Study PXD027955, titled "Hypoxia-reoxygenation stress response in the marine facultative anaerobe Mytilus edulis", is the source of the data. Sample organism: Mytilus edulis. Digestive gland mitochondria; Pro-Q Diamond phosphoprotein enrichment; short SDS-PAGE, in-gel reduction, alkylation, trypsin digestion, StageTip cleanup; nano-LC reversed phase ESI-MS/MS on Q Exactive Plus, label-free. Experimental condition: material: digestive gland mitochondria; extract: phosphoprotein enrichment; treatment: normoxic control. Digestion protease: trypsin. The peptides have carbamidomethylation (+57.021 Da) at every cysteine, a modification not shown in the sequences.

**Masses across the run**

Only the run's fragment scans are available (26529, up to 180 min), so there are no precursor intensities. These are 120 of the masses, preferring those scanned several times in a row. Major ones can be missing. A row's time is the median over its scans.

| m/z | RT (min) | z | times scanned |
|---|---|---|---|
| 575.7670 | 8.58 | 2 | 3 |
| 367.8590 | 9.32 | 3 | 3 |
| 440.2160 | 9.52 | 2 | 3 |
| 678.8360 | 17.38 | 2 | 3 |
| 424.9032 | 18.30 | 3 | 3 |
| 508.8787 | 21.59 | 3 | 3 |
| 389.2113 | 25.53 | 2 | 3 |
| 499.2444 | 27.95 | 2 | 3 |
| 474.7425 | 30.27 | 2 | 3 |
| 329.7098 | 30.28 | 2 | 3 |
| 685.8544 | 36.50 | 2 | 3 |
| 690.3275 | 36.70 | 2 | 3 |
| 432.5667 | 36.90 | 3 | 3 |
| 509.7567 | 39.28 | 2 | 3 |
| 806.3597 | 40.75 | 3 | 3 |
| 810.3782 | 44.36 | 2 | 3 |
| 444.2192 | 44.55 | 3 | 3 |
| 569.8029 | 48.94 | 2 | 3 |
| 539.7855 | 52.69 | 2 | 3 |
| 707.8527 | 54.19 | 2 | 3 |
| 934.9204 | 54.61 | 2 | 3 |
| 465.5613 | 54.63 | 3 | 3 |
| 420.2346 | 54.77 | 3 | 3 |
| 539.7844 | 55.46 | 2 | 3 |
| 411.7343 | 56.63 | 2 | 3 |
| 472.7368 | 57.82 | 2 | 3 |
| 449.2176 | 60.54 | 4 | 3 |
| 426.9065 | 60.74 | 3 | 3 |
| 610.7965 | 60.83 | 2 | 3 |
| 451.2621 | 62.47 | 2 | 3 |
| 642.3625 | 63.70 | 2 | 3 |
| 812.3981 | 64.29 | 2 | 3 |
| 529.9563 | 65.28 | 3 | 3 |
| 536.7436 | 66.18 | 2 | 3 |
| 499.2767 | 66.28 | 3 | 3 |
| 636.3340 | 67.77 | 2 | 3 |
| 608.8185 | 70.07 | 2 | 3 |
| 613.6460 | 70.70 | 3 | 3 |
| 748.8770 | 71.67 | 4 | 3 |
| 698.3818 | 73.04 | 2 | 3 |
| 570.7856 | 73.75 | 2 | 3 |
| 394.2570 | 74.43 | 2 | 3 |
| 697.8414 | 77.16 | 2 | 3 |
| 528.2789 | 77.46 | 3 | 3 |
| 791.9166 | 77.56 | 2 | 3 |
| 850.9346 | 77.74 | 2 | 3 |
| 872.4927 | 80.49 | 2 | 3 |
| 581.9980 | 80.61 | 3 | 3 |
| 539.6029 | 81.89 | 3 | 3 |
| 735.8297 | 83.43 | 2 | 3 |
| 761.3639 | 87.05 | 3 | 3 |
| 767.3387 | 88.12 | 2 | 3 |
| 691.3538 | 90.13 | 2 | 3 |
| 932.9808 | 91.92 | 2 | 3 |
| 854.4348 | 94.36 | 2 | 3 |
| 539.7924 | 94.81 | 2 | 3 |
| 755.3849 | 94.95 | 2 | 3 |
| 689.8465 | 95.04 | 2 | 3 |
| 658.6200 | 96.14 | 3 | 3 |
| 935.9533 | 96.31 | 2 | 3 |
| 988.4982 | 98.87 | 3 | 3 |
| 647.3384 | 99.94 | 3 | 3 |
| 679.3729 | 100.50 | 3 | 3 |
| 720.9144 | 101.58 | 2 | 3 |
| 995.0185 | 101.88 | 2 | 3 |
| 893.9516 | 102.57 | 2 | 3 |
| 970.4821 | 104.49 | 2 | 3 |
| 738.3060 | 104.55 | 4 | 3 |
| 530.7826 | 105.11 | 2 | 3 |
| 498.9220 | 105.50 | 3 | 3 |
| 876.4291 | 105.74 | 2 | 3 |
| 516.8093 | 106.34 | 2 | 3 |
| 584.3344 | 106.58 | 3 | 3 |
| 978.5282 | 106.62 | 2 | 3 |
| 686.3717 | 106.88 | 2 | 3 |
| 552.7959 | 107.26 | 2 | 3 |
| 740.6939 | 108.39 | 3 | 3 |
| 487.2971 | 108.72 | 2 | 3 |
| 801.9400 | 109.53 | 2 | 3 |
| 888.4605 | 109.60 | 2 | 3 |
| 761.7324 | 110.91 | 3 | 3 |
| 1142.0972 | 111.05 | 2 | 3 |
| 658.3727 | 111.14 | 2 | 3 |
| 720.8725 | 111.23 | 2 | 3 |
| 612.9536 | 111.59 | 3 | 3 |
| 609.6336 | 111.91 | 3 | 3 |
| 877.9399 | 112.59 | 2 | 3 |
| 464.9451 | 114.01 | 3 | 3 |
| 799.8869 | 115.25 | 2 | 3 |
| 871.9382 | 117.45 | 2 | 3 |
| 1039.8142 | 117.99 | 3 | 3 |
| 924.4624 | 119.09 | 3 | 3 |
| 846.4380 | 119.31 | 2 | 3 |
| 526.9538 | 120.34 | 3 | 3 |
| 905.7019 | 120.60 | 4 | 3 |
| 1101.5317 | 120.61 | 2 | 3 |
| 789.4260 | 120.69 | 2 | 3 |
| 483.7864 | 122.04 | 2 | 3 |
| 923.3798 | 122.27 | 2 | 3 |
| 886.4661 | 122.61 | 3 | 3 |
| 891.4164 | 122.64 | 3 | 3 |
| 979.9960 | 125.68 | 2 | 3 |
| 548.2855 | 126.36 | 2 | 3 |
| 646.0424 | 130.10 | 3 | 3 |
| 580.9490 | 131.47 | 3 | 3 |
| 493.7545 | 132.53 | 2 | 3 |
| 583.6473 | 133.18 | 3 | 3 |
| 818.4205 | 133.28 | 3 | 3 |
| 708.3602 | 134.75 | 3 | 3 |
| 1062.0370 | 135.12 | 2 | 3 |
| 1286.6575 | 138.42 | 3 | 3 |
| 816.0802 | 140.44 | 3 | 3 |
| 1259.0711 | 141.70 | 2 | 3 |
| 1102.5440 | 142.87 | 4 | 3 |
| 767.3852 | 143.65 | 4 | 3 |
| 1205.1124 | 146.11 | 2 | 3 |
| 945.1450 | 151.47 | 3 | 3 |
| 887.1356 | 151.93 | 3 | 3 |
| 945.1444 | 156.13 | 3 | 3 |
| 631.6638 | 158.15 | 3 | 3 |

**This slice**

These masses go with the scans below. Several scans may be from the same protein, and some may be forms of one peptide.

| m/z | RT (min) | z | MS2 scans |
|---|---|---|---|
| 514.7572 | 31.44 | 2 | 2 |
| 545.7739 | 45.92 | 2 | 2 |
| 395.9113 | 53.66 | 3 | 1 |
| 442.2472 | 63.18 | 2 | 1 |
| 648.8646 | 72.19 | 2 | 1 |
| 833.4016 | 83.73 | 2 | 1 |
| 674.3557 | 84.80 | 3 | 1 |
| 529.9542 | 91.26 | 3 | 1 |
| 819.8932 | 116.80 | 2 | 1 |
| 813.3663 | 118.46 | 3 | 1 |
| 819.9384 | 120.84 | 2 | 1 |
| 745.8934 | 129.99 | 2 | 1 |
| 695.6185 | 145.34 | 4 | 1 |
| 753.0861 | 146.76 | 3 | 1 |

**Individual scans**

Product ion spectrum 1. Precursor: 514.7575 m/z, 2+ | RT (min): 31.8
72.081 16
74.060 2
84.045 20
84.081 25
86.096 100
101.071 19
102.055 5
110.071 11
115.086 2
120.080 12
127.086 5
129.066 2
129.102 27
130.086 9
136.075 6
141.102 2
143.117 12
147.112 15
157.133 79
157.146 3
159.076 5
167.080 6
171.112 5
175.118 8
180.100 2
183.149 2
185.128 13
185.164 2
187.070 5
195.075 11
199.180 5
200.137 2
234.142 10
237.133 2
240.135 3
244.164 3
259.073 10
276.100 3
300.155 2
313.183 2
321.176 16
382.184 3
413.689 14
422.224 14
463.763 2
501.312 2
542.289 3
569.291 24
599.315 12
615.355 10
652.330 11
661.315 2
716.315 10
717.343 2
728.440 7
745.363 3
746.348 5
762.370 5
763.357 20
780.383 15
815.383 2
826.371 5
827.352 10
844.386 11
Proposed sequence: AIQM(+15.99)FTSSK (99%)
Source protein: CALCR (MEDL_32864, A0A8S3SFC9)
Fragment annotation:
mz,ion
147.112,y1
234.142,y2
321.176,y3
422.224,y4
569.291,y5
716.315,y6
844.386,y7
185.128,b2
313.183,b3
129.102,y1-H2O
130.086,y1-NH3
652.330,y6-CH4SO
780.383,y7-CH4SO
826.371,y7-H2O
827.352,y7-NH3
413.689,y7-H2O++
157.133,a2
276.100,internal-QM(+15.99)
74.060,immonium T
84.045,immonium Q-NH3
84.081,immonium K-NH3
86.096,immonium L/I
101.071,immonium Q
120.080,immonium F

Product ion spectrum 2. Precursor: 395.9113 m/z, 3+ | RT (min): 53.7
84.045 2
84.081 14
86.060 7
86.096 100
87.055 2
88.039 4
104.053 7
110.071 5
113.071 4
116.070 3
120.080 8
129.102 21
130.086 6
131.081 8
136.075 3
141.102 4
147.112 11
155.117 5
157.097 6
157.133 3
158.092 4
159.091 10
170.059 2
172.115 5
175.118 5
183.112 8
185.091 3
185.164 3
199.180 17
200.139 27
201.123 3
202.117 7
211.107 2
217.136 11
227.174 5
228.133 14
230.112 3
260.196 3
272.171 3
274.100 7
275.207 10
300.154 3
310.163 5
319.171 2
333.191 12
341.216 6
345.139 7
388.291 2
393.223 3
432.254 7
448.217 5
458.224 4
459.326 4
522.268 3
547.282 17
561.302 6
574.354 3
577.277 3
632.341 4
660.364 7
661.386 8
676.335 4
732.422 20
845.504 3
Proposed sequence: IINIASDAIKK (99%)
Source protein: RDH12 (MEDL_61285, A0A8S3UV66)
Fragment annotation:
mz,ion
147.112,y1
275.207,y2
388.291,y3
459.326,y4
574.354,y5
661.386,y6
732.422,y7
845.504,y8
227.174,b2
341.216,b3
129.102,y1-H2O
130.086,y1-NH3
199.180,a2
274.100,internal-ASD
300.154,internal-DAI
345.139,internal-ASDA
84.081,immonium K-NH3
86.096,immonium L/I
87.055,immonium N
88.039,immonium D

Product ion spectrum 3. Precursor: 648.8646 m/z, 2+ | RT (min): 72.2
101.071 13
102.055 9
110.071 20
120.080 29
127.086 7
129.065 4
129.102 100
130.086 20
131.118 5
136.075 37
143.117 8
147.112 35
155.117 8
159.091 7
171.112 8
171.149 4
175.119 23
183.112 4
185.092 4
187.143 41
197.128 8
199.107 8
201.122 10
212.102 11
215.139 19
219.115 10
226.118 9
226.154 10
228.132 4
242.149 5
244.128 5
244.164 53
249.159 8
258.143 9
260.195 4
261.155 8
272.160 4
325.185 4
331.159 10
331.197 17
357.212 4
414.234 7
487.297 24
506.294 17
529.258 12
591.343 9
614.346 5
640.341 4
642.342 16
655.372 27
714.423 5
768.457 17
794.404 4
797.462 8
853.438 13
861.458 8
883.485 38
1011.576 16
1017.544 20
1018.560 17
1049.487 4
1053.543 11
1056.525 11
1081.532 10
Proposed sequence: DGIKDLPNISPK (99%)
Source protein: Proteasome subunit beta (MEDL_53670, A0A8S3UC60)
Fragment annotation:
mz,ion
147.112,y1
244.164,y2
331.197,y3
655.372,y6
768.457,y7
883.485,y8
1011.576,y9
506.294,y9++
591.343,y11++
414.234,b4
529.258,b5
642.342,b6
853.438,b8
1053.543,b10
129.102,y1-H2O
130.086,y1-NH3
226.154,y2-H2O
258.143,a3
614.346,a6
640.341,parent-NH3++
325.185,internal-LPN
357.212,internal-IKD
Probable co-eluting peptide: TLGYM(+15.99)NIALQR, 2+, precursor 648.34. Ions: y1 175.119, b2 215.139, b3 272.160, y4 487.297, y6 714.423, y7 861.458

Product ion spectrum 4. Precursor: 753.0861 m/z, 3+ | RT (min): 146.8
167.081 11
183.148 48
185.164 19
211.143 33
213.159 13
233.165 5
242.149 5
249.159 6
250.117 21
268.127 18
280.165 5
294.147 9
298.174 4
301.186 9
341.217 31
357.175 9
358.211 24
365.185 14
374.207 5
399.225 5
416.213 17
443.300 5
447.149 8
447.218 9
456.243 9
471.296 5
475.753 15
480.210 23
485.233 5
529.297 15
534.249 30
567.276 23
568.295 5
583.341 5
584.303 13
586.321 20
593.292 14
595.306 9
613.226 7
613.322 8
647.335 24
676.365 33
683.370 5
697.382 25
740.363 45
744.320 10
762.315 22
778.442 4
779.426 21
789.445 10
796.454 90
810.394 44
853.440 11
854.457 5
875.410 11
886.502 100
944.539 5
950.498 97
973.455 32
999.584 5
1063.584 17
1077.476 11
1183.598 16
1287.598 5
Proposed sequence: VIQIENVPSTLLPIFIDAM(+15.99)K (99%)
Source protein: MRPL48 (MEDL_28399, A0A8S3S5L9)
Fragment annotation:
mz,ion
294.147,y2
365.185,y3
480.210,y4
593.292,y5
740.363,y6
853.440,y7
950.498,y8
475.753,y8++
1063.584,y9
213.159,b2
341.217,b3
583.341,b5
697.382,b6
796.454,b7
301.186,y3-CH4SO
416.213,y4-CH4SO
529.297,y5-CH4SO
676.365,y6-CH4SO
789.445,y7-CH4SO
886.502,y8-CH4SO
999.584,y9-CH4SO
778.442,b7-H2O
779.426,b7-NH3
185.164,a2
357.175,internal-IEN
358.211,internal-PIF
399.225,internal-PSTL
456.243,internal-IENV
471.296,internal-LPIF
485.233,internal-QIEN
586.321,internal-PIFID

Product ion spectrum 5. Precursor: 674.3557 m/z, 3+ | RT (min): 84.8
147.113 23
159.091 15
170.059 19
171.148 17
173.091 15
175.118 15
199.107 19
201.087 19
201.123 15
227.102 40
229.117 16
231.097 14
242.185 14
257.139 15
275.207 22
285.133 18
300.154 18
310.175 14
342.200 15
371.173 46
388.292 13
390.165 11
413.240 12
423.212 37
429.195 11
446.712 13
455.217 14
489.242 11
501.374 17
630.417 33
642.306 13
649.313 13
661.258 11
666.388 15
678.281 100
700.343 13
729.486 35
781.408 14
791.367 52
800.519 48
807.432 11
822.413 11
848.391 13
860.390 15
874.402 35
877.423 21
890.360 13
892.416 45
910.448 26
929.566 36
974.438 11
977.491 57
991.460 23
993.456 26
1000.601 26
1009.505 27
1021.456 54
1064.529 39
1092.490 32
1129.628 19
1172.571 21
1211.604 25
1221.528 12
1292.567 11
Proposed sequence: NYREDITEAEAVELLKK (99%)
Source protein: Proteasome subunit beta (MEDL_53670, A0A8S3UC60)
Fragment annotation:
mz,ion
147.113,y1
275.207,y2
388.292,y3
501.374,y4
630.417,y5
729.486,y6
800.519,y7
929.566,y8
1000.601,y9
678.281,b5
791.367,b6
892.416,b7
446.712,b7++
1021.456,b8
1092.490,b9
1221.528,b10
1292.567,b11
661.258,b5-NH3
874.402,b7-H2O
993.456,a8
173.091,internal-EA-CO
201.087,internal-EA
201.123,internal-DI-CO
229.117,internal-DI
231.097,internal-TE
242.185,internal-LK
300.154,internal-EAV
342.200,internal-VEL
413.240,internal-AVEL
429.195,internal-EAVE

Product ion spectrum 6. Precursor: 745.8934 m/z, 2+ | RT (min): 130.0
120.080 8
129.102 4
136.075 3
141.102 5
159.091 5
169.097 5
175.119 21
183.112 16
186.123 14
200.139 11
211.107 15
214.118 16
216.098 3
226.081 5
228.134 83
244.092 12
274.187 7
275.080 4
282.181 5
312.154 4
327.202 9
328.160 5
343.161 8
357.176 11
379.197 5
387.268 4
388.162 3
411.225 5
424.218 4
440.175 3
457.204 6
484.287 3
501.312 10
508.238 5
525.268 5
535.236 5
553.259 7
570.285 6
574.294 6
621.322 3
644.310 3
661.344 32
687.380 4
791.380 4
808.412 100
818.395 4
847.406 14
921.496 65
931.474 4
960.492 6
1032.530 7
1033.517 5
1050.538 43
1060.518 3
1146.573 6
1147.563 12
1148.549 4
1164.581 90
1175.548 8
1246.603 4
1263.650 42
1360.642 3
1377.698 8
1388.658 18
Proposed sequence: unknown

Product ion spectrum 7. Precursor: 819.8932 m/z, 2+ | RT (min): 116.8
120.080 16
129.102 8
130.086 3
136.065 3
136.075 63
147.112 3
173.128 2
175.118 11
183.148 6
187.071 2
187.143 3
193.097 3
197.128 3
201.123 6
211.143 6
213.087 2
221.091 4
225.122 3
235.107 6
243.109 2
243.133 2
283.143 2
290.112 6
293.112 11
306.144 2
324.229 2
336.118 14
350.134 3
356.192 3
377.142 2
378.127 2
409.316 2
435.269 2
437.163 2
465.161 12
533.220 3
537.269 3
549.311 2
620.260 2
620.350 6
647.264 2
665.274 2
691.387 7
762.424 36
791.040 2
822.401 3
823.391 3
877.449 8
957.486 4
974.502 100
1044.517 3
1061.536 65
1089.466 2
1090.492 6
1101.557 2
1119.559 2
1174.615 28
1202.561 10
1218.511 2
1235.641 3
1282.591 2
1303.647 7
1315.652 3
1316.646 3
Proposed sequence: N(+0.98)GYELSPDAAANFIR (98%)
Source protein: Proteasome subunit beta (MEDL_53670, A0A8S3UC60)
Fragment annotation:
mz,ion
175.118,y1
435.269,y3
549.311,y4
620.350,y5
691.387,y6
762.424,y7
877.449,y8
974.502,y9
1061.536,y10
1174.615,y11
1303.647,y12
336.118,b3
465.161,b4
665.274,b6
647.264,b6-H2O
437.163,a4
173.128,internal-LS-CO
187.071,internal-DA
193.097,internal-GY-CO
201.123,internal-LS
213.087,internal-PD
221.091,internal-GY
225.122,internal-EL-H2O
243.133,internal-EL
293.112,internal-YE
350.134,internal-GYE
120.080,immonium F
136.075,immonium Y

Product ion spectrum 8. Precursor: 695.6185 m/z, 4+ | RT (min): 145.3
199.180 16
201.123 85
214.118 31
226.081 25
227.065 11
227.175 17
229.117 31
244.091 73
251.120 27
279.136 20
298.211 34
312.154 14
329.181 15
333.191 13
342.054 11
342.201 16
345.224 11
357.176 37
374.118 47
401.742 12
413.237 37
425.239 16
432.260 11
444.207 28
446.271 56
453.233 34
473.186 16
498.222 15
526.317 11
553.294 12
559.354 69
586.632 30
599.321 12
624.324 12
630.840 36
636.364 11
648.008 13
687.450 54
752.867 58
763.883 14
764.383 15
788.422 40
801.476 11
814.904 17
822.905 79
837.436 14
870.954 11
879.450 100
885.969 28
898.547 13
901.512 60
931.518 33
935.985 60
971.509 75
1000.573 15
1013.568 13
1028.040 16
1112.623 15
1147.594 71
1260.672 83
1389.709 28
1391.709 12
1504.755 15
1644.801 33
Proposed sequence: not identified

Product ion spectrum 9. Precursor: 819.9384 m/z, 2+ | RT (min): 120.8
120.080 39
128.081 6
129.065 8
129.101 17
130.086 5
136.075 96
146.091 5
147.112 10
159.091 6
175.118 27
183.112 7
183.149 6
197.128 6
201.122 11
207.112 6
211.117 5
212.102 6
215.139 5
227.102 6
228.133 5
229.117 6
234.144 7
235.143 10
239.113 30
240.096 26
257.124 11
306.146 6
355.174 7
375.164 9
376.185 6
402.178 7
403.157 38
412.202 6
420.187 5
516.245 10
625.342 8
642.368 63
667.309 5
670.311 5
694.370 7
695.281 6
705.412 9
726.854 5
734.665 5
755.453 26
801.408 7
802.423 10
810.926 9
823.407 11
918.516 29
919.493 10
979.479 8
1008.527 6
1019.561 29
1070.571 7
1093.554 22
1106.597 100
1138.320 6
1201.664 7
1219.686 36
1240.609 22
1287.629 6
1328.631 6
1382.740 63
Proposed sequence: QQYLSTYLPWAIR (99%)
Source protein: Ubiquinone biosynthesis protein COQ4 homolog, mitochondrial (MEDL_19381, A0A8S3R9T7)
Fragment annotation:
mz,ion
175.118,y1
642.368,y5
755.453,y6
918.516,y7
1019.561,y8
1106.597,y9
1219.686,y10
1382.740,y11
257.124,b2
420.187,b3
625.342,y5-NH3
1201.664,y10-H2O
239.113,b2-H2O
240.096,b2-NH3
402.178,b3-H2O
403.157,b3-NH3
516.245,b4-NH3
979.479,b8-H2O
810.926,parent-H2O++
183.112,internal-LS-H2O
201.122,internal-LS
355.174,internal-PWA
136.075,immonium Y
159.091,immonium W

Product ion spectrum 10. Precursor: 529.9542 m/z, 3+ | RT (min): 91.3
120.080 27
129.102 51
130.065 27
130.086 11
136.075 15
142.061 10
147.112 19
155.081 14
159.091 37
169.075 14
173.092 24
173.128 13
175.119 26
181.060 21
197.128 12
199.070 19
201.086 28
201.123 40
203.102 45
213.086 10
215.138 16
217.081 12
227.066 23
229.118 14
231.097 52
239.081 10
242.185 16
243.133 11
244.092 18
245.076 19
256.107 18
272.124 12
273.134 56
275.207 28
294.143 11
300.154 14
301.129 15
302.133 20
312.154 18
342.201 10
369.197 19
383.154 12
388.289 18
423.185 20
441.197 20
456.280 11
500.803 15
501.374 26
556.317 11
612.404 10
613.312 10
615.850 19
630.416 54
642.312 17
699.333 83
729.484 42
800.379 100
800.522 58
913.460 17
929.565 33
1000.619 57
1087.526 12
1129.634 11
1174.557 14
Compared with scan 5, the neutral mass is about 433.20 Da lighter. The peaks in common include that scan's y1, y2, y3, y4, y5, y6, y7 and y8. Shifted by that mass: that scan's b5 to 245.076 (b2 here).
Proposed sequence: EDITEAEAVELLKK (99%)
Source protein: Proteasome subunit beta (MEDL_53670, A0A8S3UC60)
Fragment annotation:
mz,ion
147.112,y1
275.207,y2
388.289,y3
501.374,y4
630.416,y5
729.484,y6
800.522,y7
929.565,y8
500.803,y9++
1129.634,y10
615.850,y11++
245.076,b2
129.102,y1-H2O
130.086,y1-NH3
612.404,y5-H2O
456.280,y8-H2O++
556.317,y10-H2O++
227.066,b2-H2O
441.197,b4-H2O
217.081,a2
272.124,internal-AEA
300.154,internal-EAV
302.133,internal-TEA
342.201,internal-VEL
Probable co-eluting peptide: NWLSSSLTGLCGHR, 3+, precursor 529.93. Ions: y1 175.119, b2 301.129, y3 369.197, y5 642.312, y6 699.333, y7 800.379, y8 913.460, y10 1087.526, y11 1174.557

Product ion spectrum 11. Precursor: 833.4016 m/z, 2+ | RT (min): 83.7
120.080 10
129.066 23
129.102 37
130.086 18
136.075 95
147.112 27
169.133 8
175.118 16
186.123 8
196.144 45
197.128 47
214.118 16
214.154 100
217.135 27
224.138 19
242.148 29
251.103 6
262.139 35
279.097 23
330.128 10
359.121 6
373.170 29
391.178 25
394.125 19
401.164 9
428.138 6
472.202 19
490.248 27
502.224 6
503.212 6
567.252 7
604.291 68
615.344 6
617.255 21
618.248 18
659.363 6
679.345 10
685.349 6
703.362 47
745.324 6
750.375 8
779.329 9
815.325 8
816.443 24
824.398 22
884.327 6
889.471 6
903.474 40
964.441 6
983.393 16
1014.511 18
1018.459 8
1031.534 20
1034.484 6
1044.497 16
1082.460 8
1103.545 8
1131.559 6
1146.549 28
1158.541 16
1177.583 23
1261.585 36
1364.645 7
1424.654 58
Proposed sequence: QIYDDQSLVNVEDK (99%)
Source protein: Phosphoenolpyruvate phosphomutase (P56839)
Fragment annotation:
mz,ion
147.112,y1
262.139,y2
391.178,y3
490.248,y4
604.291,y5
703.362,y6
816.443,y7
903.474,y8
1031.534,y9
1146.549,y10
1261.585,y11
1424.654,y12
242.148,b2
129.102,y1-H2O
130.086,y1-NH3
373.170,y3-H2O
685.349,y6-H2O
1014.511,y9-NH3
224.138,b2-H2O
502.224,b4-H2O
503.212,b4-NH3
617.255,b5-H2O
1044.497,b9-H2O
1158.541,b10-H2O
214.154,a2
824.398,parent-H2O++
186.123,internal-VN-CO
214.118,internal-VN
251.103,internal-YD-CO
279.097,internal-YD
359.121,internal-DDQ
394.125,internal-YDD
136.075,immonium Y

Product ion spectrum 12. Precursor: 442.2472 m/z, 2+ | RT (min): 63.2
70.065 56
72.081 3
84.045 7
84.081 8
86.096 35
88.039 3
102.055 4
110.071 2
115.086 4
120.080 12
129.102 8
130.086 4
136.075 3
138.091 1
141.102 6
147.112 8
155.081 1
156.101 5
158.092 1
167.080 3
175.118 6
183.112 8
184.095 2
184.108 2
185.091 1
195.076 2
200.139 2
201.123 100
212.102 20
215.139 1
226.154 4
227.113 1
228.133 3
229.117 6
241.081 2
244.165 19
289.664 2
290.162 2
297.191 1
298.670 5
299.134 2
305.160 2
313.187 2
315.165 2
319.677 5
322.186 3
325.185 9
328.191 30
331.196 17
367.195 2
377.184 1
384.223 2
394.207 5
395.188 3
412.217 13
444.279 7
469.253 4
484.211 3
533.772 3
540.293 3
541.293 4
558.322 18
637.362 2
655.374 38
Against scan 3, this peptide measures about 413.23 Da lighter. Recurring here: that scan's y1, y2, y3 and y6.
Proposed sequence: DLPNISPK (99%)
Source protein: Proteasome subunit beta (MEDL_53670, A0A8S3UC60)
Fragment annotation:
mz,ion
147.112,y1
244.165,y2
331.196,y3
444.279,y4
558.322,y5
655.374,y6
328.191,y6++
229.117,b2
129.102,y1-H2O
130.086,y1-NH3
226.154,y2-H2O
313.187,y3-H2O
541.293,y5-NH3
637.362,y6-H2O
319.677,y6-NH3++
88.039,a1
201.123,a2
167.080,internal-SP-H2O
184.108,internal-PN-CO
185.091,internal-SP
200.139,internal-NI-CO
212.102,internal-PN
228.133,internal-NI
315.165,internal-NIS
325.185,internal-LPN
412.217,internal-PNIS
70.065,immonium P
84.081,immonium K-NH3
86.096,immonium L/I

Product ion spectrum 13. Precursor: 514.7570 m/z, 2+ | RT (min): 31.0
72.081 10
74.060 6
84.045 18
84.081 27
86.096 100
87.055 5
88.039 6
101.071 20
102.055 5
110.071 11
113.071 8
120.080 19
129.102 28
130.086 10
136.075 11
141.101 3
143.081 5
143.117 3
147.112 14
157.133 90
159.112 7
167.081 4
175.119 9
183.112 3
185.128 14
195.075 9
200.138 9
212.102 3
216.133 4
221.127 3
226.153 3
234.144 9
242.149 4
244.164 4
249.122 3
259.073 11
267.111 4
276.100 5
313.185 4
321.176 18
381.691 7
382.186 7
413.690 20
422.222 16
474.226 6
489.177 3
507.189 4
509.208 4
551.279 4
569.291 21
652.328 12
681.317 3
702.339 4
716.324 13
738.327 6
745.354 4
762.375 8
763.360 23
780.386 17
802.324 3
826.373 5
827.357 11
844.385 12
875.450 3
The same precursor as scan 1. Recurring here: that scan's b3, y1, y2, y3, y4, y5, y6 and y7.
Proposed sequence: AIQM(+15.99)FTSSK (99%)
Source protein: CALCR (MEDL_32864, A0A8S3SFC9)
Fragment annotation:
mz,ion
147.112,y1
234.144,y2
321.176,y3
422.222,y4
569.291,y5
716.324,y6
844.385,y7
185.128,b2
313.185,b3
129.102,y1-H2O
130.086,y1-NH3
216.133,y2-H2O
551.279,y5-H2O
652.328,y6-CH4SO
780.386,y7-CH4SO
826.373,y7-H2O
827.357,y7-NH3
413.690,y7-H2O++
157.133,a2
221.127,internal-FT-CO
242.149,internal-IQ
249.122,internal-FT
276.100,internal-QM(+15.99)
74.060,immonium T
84.045,immonium Q-NH3
84.081,immonium K-NH3
86.096,immonium L/I
101.071,immonium Q
120.080,immonium F

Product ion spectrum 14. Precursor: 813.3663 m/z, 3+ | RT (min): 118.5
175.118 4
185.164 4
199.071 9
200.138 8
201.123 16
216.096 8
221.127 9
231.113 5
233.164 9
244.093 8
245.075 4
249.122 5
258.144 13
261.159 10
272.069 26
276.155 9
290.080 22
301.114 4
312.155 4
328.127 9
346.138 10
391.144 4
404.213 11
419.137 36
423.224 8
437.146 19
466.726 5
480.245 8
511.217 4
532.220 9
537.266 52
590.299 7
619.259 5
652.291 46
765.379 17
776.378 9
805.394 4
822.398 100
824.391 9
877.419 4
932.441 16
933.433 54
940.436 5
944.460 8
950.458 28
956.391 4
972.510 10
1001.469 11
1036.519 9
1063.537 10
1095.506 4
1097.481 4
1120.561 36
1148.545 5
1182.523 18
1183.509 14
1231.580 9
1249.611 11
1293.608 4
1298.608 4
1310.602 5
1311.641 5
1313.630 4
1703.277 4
Proposed sequence: ECFLSSYSTNEGLQGLDGGFEK (99%)
Source protein: ATP8 (F8R4Z3)
Fragment annotation:
mz,ion
276.155,y2
423.224,y3
480.245,y4
537.266,y5
652.291,y6
765.379,y7
822.398,y8
950.458,y9
1063.537,y10
1120.561,y11
1249.611,y12
776.378,y15++
1001.469,y19++
290.080,b2
437.146,b3
258.144,y2-H2O
932.441,y9-H2O
933.433,y9-NH3
466.726,y9-H2O++
1231.580,y12-H2O
272.069,b2-H2O
419.137,b3-H2O
532.220,b4-H2O
619.259,b5-H2O
956.391,b8-H2O
201.123,internal-LS
216.096,internal-TN
233.164,internal-FL-CO
244.093,internal-NE
261.159,internal-FL
301.114,internal-NEG

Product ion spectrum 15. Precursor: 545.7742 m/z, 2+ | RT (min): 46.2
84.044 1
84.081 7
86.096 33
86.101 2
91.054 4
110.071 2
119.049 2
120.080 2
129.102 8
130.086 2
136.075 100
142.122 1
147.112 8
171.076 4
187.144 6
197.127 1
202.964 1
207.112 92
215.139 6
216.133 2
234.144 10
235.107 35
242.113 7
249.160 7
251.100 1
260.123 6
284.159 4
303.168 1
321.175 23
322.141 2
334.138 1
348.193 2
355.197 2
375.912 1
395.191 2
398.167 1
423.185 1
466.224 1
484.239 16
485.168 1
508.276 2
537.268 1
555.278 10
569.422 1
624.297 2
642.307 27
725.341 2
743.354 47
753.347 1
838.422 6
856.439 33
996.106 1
Proposed sequence: AYLTSAYSSK (99%)
Source protein: ATP8 (F8R4Z3)
Fragment annotation:
mz,ion
147.112,y1
234.144,y2
321.175,y3
484.239,y4
555.278,y5
642.307,y6
743.354,y7
856.439,y8
235.107,b2
348.193,b3
129.102,y1-H2O
130.086,y1-NH3
216.133,y2-H2O
303.168,y3-H2O
466.224,y4-H2O
624.297,y6-H2O
725.341,y7-H2O
838.422,y8-H2O
207.112,a2
187.144,internal-LT-CO
197.127,internal-LT-H2O
215.139,internal-LT
242.113,internal-TSA-H2O
251.100,internal-YS
260.123,internal-TSA
322.141,internal-SAY
423.185,internal-TSAY
84.081,immonium K-NH3
86.096,immonium L/I
136.075,immonium Y

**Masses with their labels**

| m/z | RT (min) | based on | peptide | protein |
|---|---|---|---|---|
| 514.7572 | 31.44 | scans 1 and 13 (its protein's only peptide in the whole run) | AIQM(+15.99)FTSSK | CALCR (A0A8S3SFC9) (rests on one peptide) |
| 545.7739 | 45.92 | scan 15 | AYLTSAYSSK | ATP8 (F8R4Z3) |
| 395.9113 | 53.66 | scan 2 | IINIASDAIKK | RDH12 (A0A8S3UV66) |
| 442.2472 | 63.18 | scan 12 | DLPNISPK | Proteasome subunit beta (A0A8S3UC60) |
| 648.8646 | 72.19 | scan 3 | DGIKDLPNISPK | Proteasome subunit beta (A0A8S3UC60) |
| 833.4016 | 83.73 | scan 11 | QIYDDQSLVNVEDK | Phosphoenolpyruvate phosphomutase (P56839) |
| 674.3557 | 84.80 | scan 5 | NYREDITEAEAVELLKK | Proteasome subunit beta (A0A8S3UC60) |
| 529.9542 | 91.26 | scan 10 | EDITEAEAVELLKK | Proteasome subunit beta (A0A8S3UC60) |
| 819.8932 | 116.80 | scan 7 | N(+0.98)GYELSPDAAANFIR | Proteasome subunit beta (A0A8S3UC60) |
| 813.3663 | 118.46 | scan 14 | ECFLSSYSTNEGLQGLDGGFEK | ATP8 (F8R4Z3) |
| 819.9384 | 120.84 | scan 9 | QQYLSTYLPWAIR | Ubiquinone biosynthesis protein COQ4 homolog, mitochondrial (A0A8S3R9T7) |
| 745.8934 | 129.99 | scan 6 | no label | - |
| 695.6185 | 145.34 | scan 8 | no label | - |
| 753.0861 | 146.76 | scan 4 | VIQIENVPSTLLPIFIDAM(+15.99)K | MRPL48 (A0A8S3S5L9) |

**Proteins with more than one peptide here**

- Scans 3, 5, 7, 10 and 12: 5 peptides of Proteasome subunit beta (MEDL_53670, A0A8S3UC60). These scans cover residues 71-85, 146-162 and 186-197 of its 201 residues.
- Scans 14 and 15: 2 peptides of ATP8 (F8R4Z3). These scans cover residues 31-62 of its 84 residues.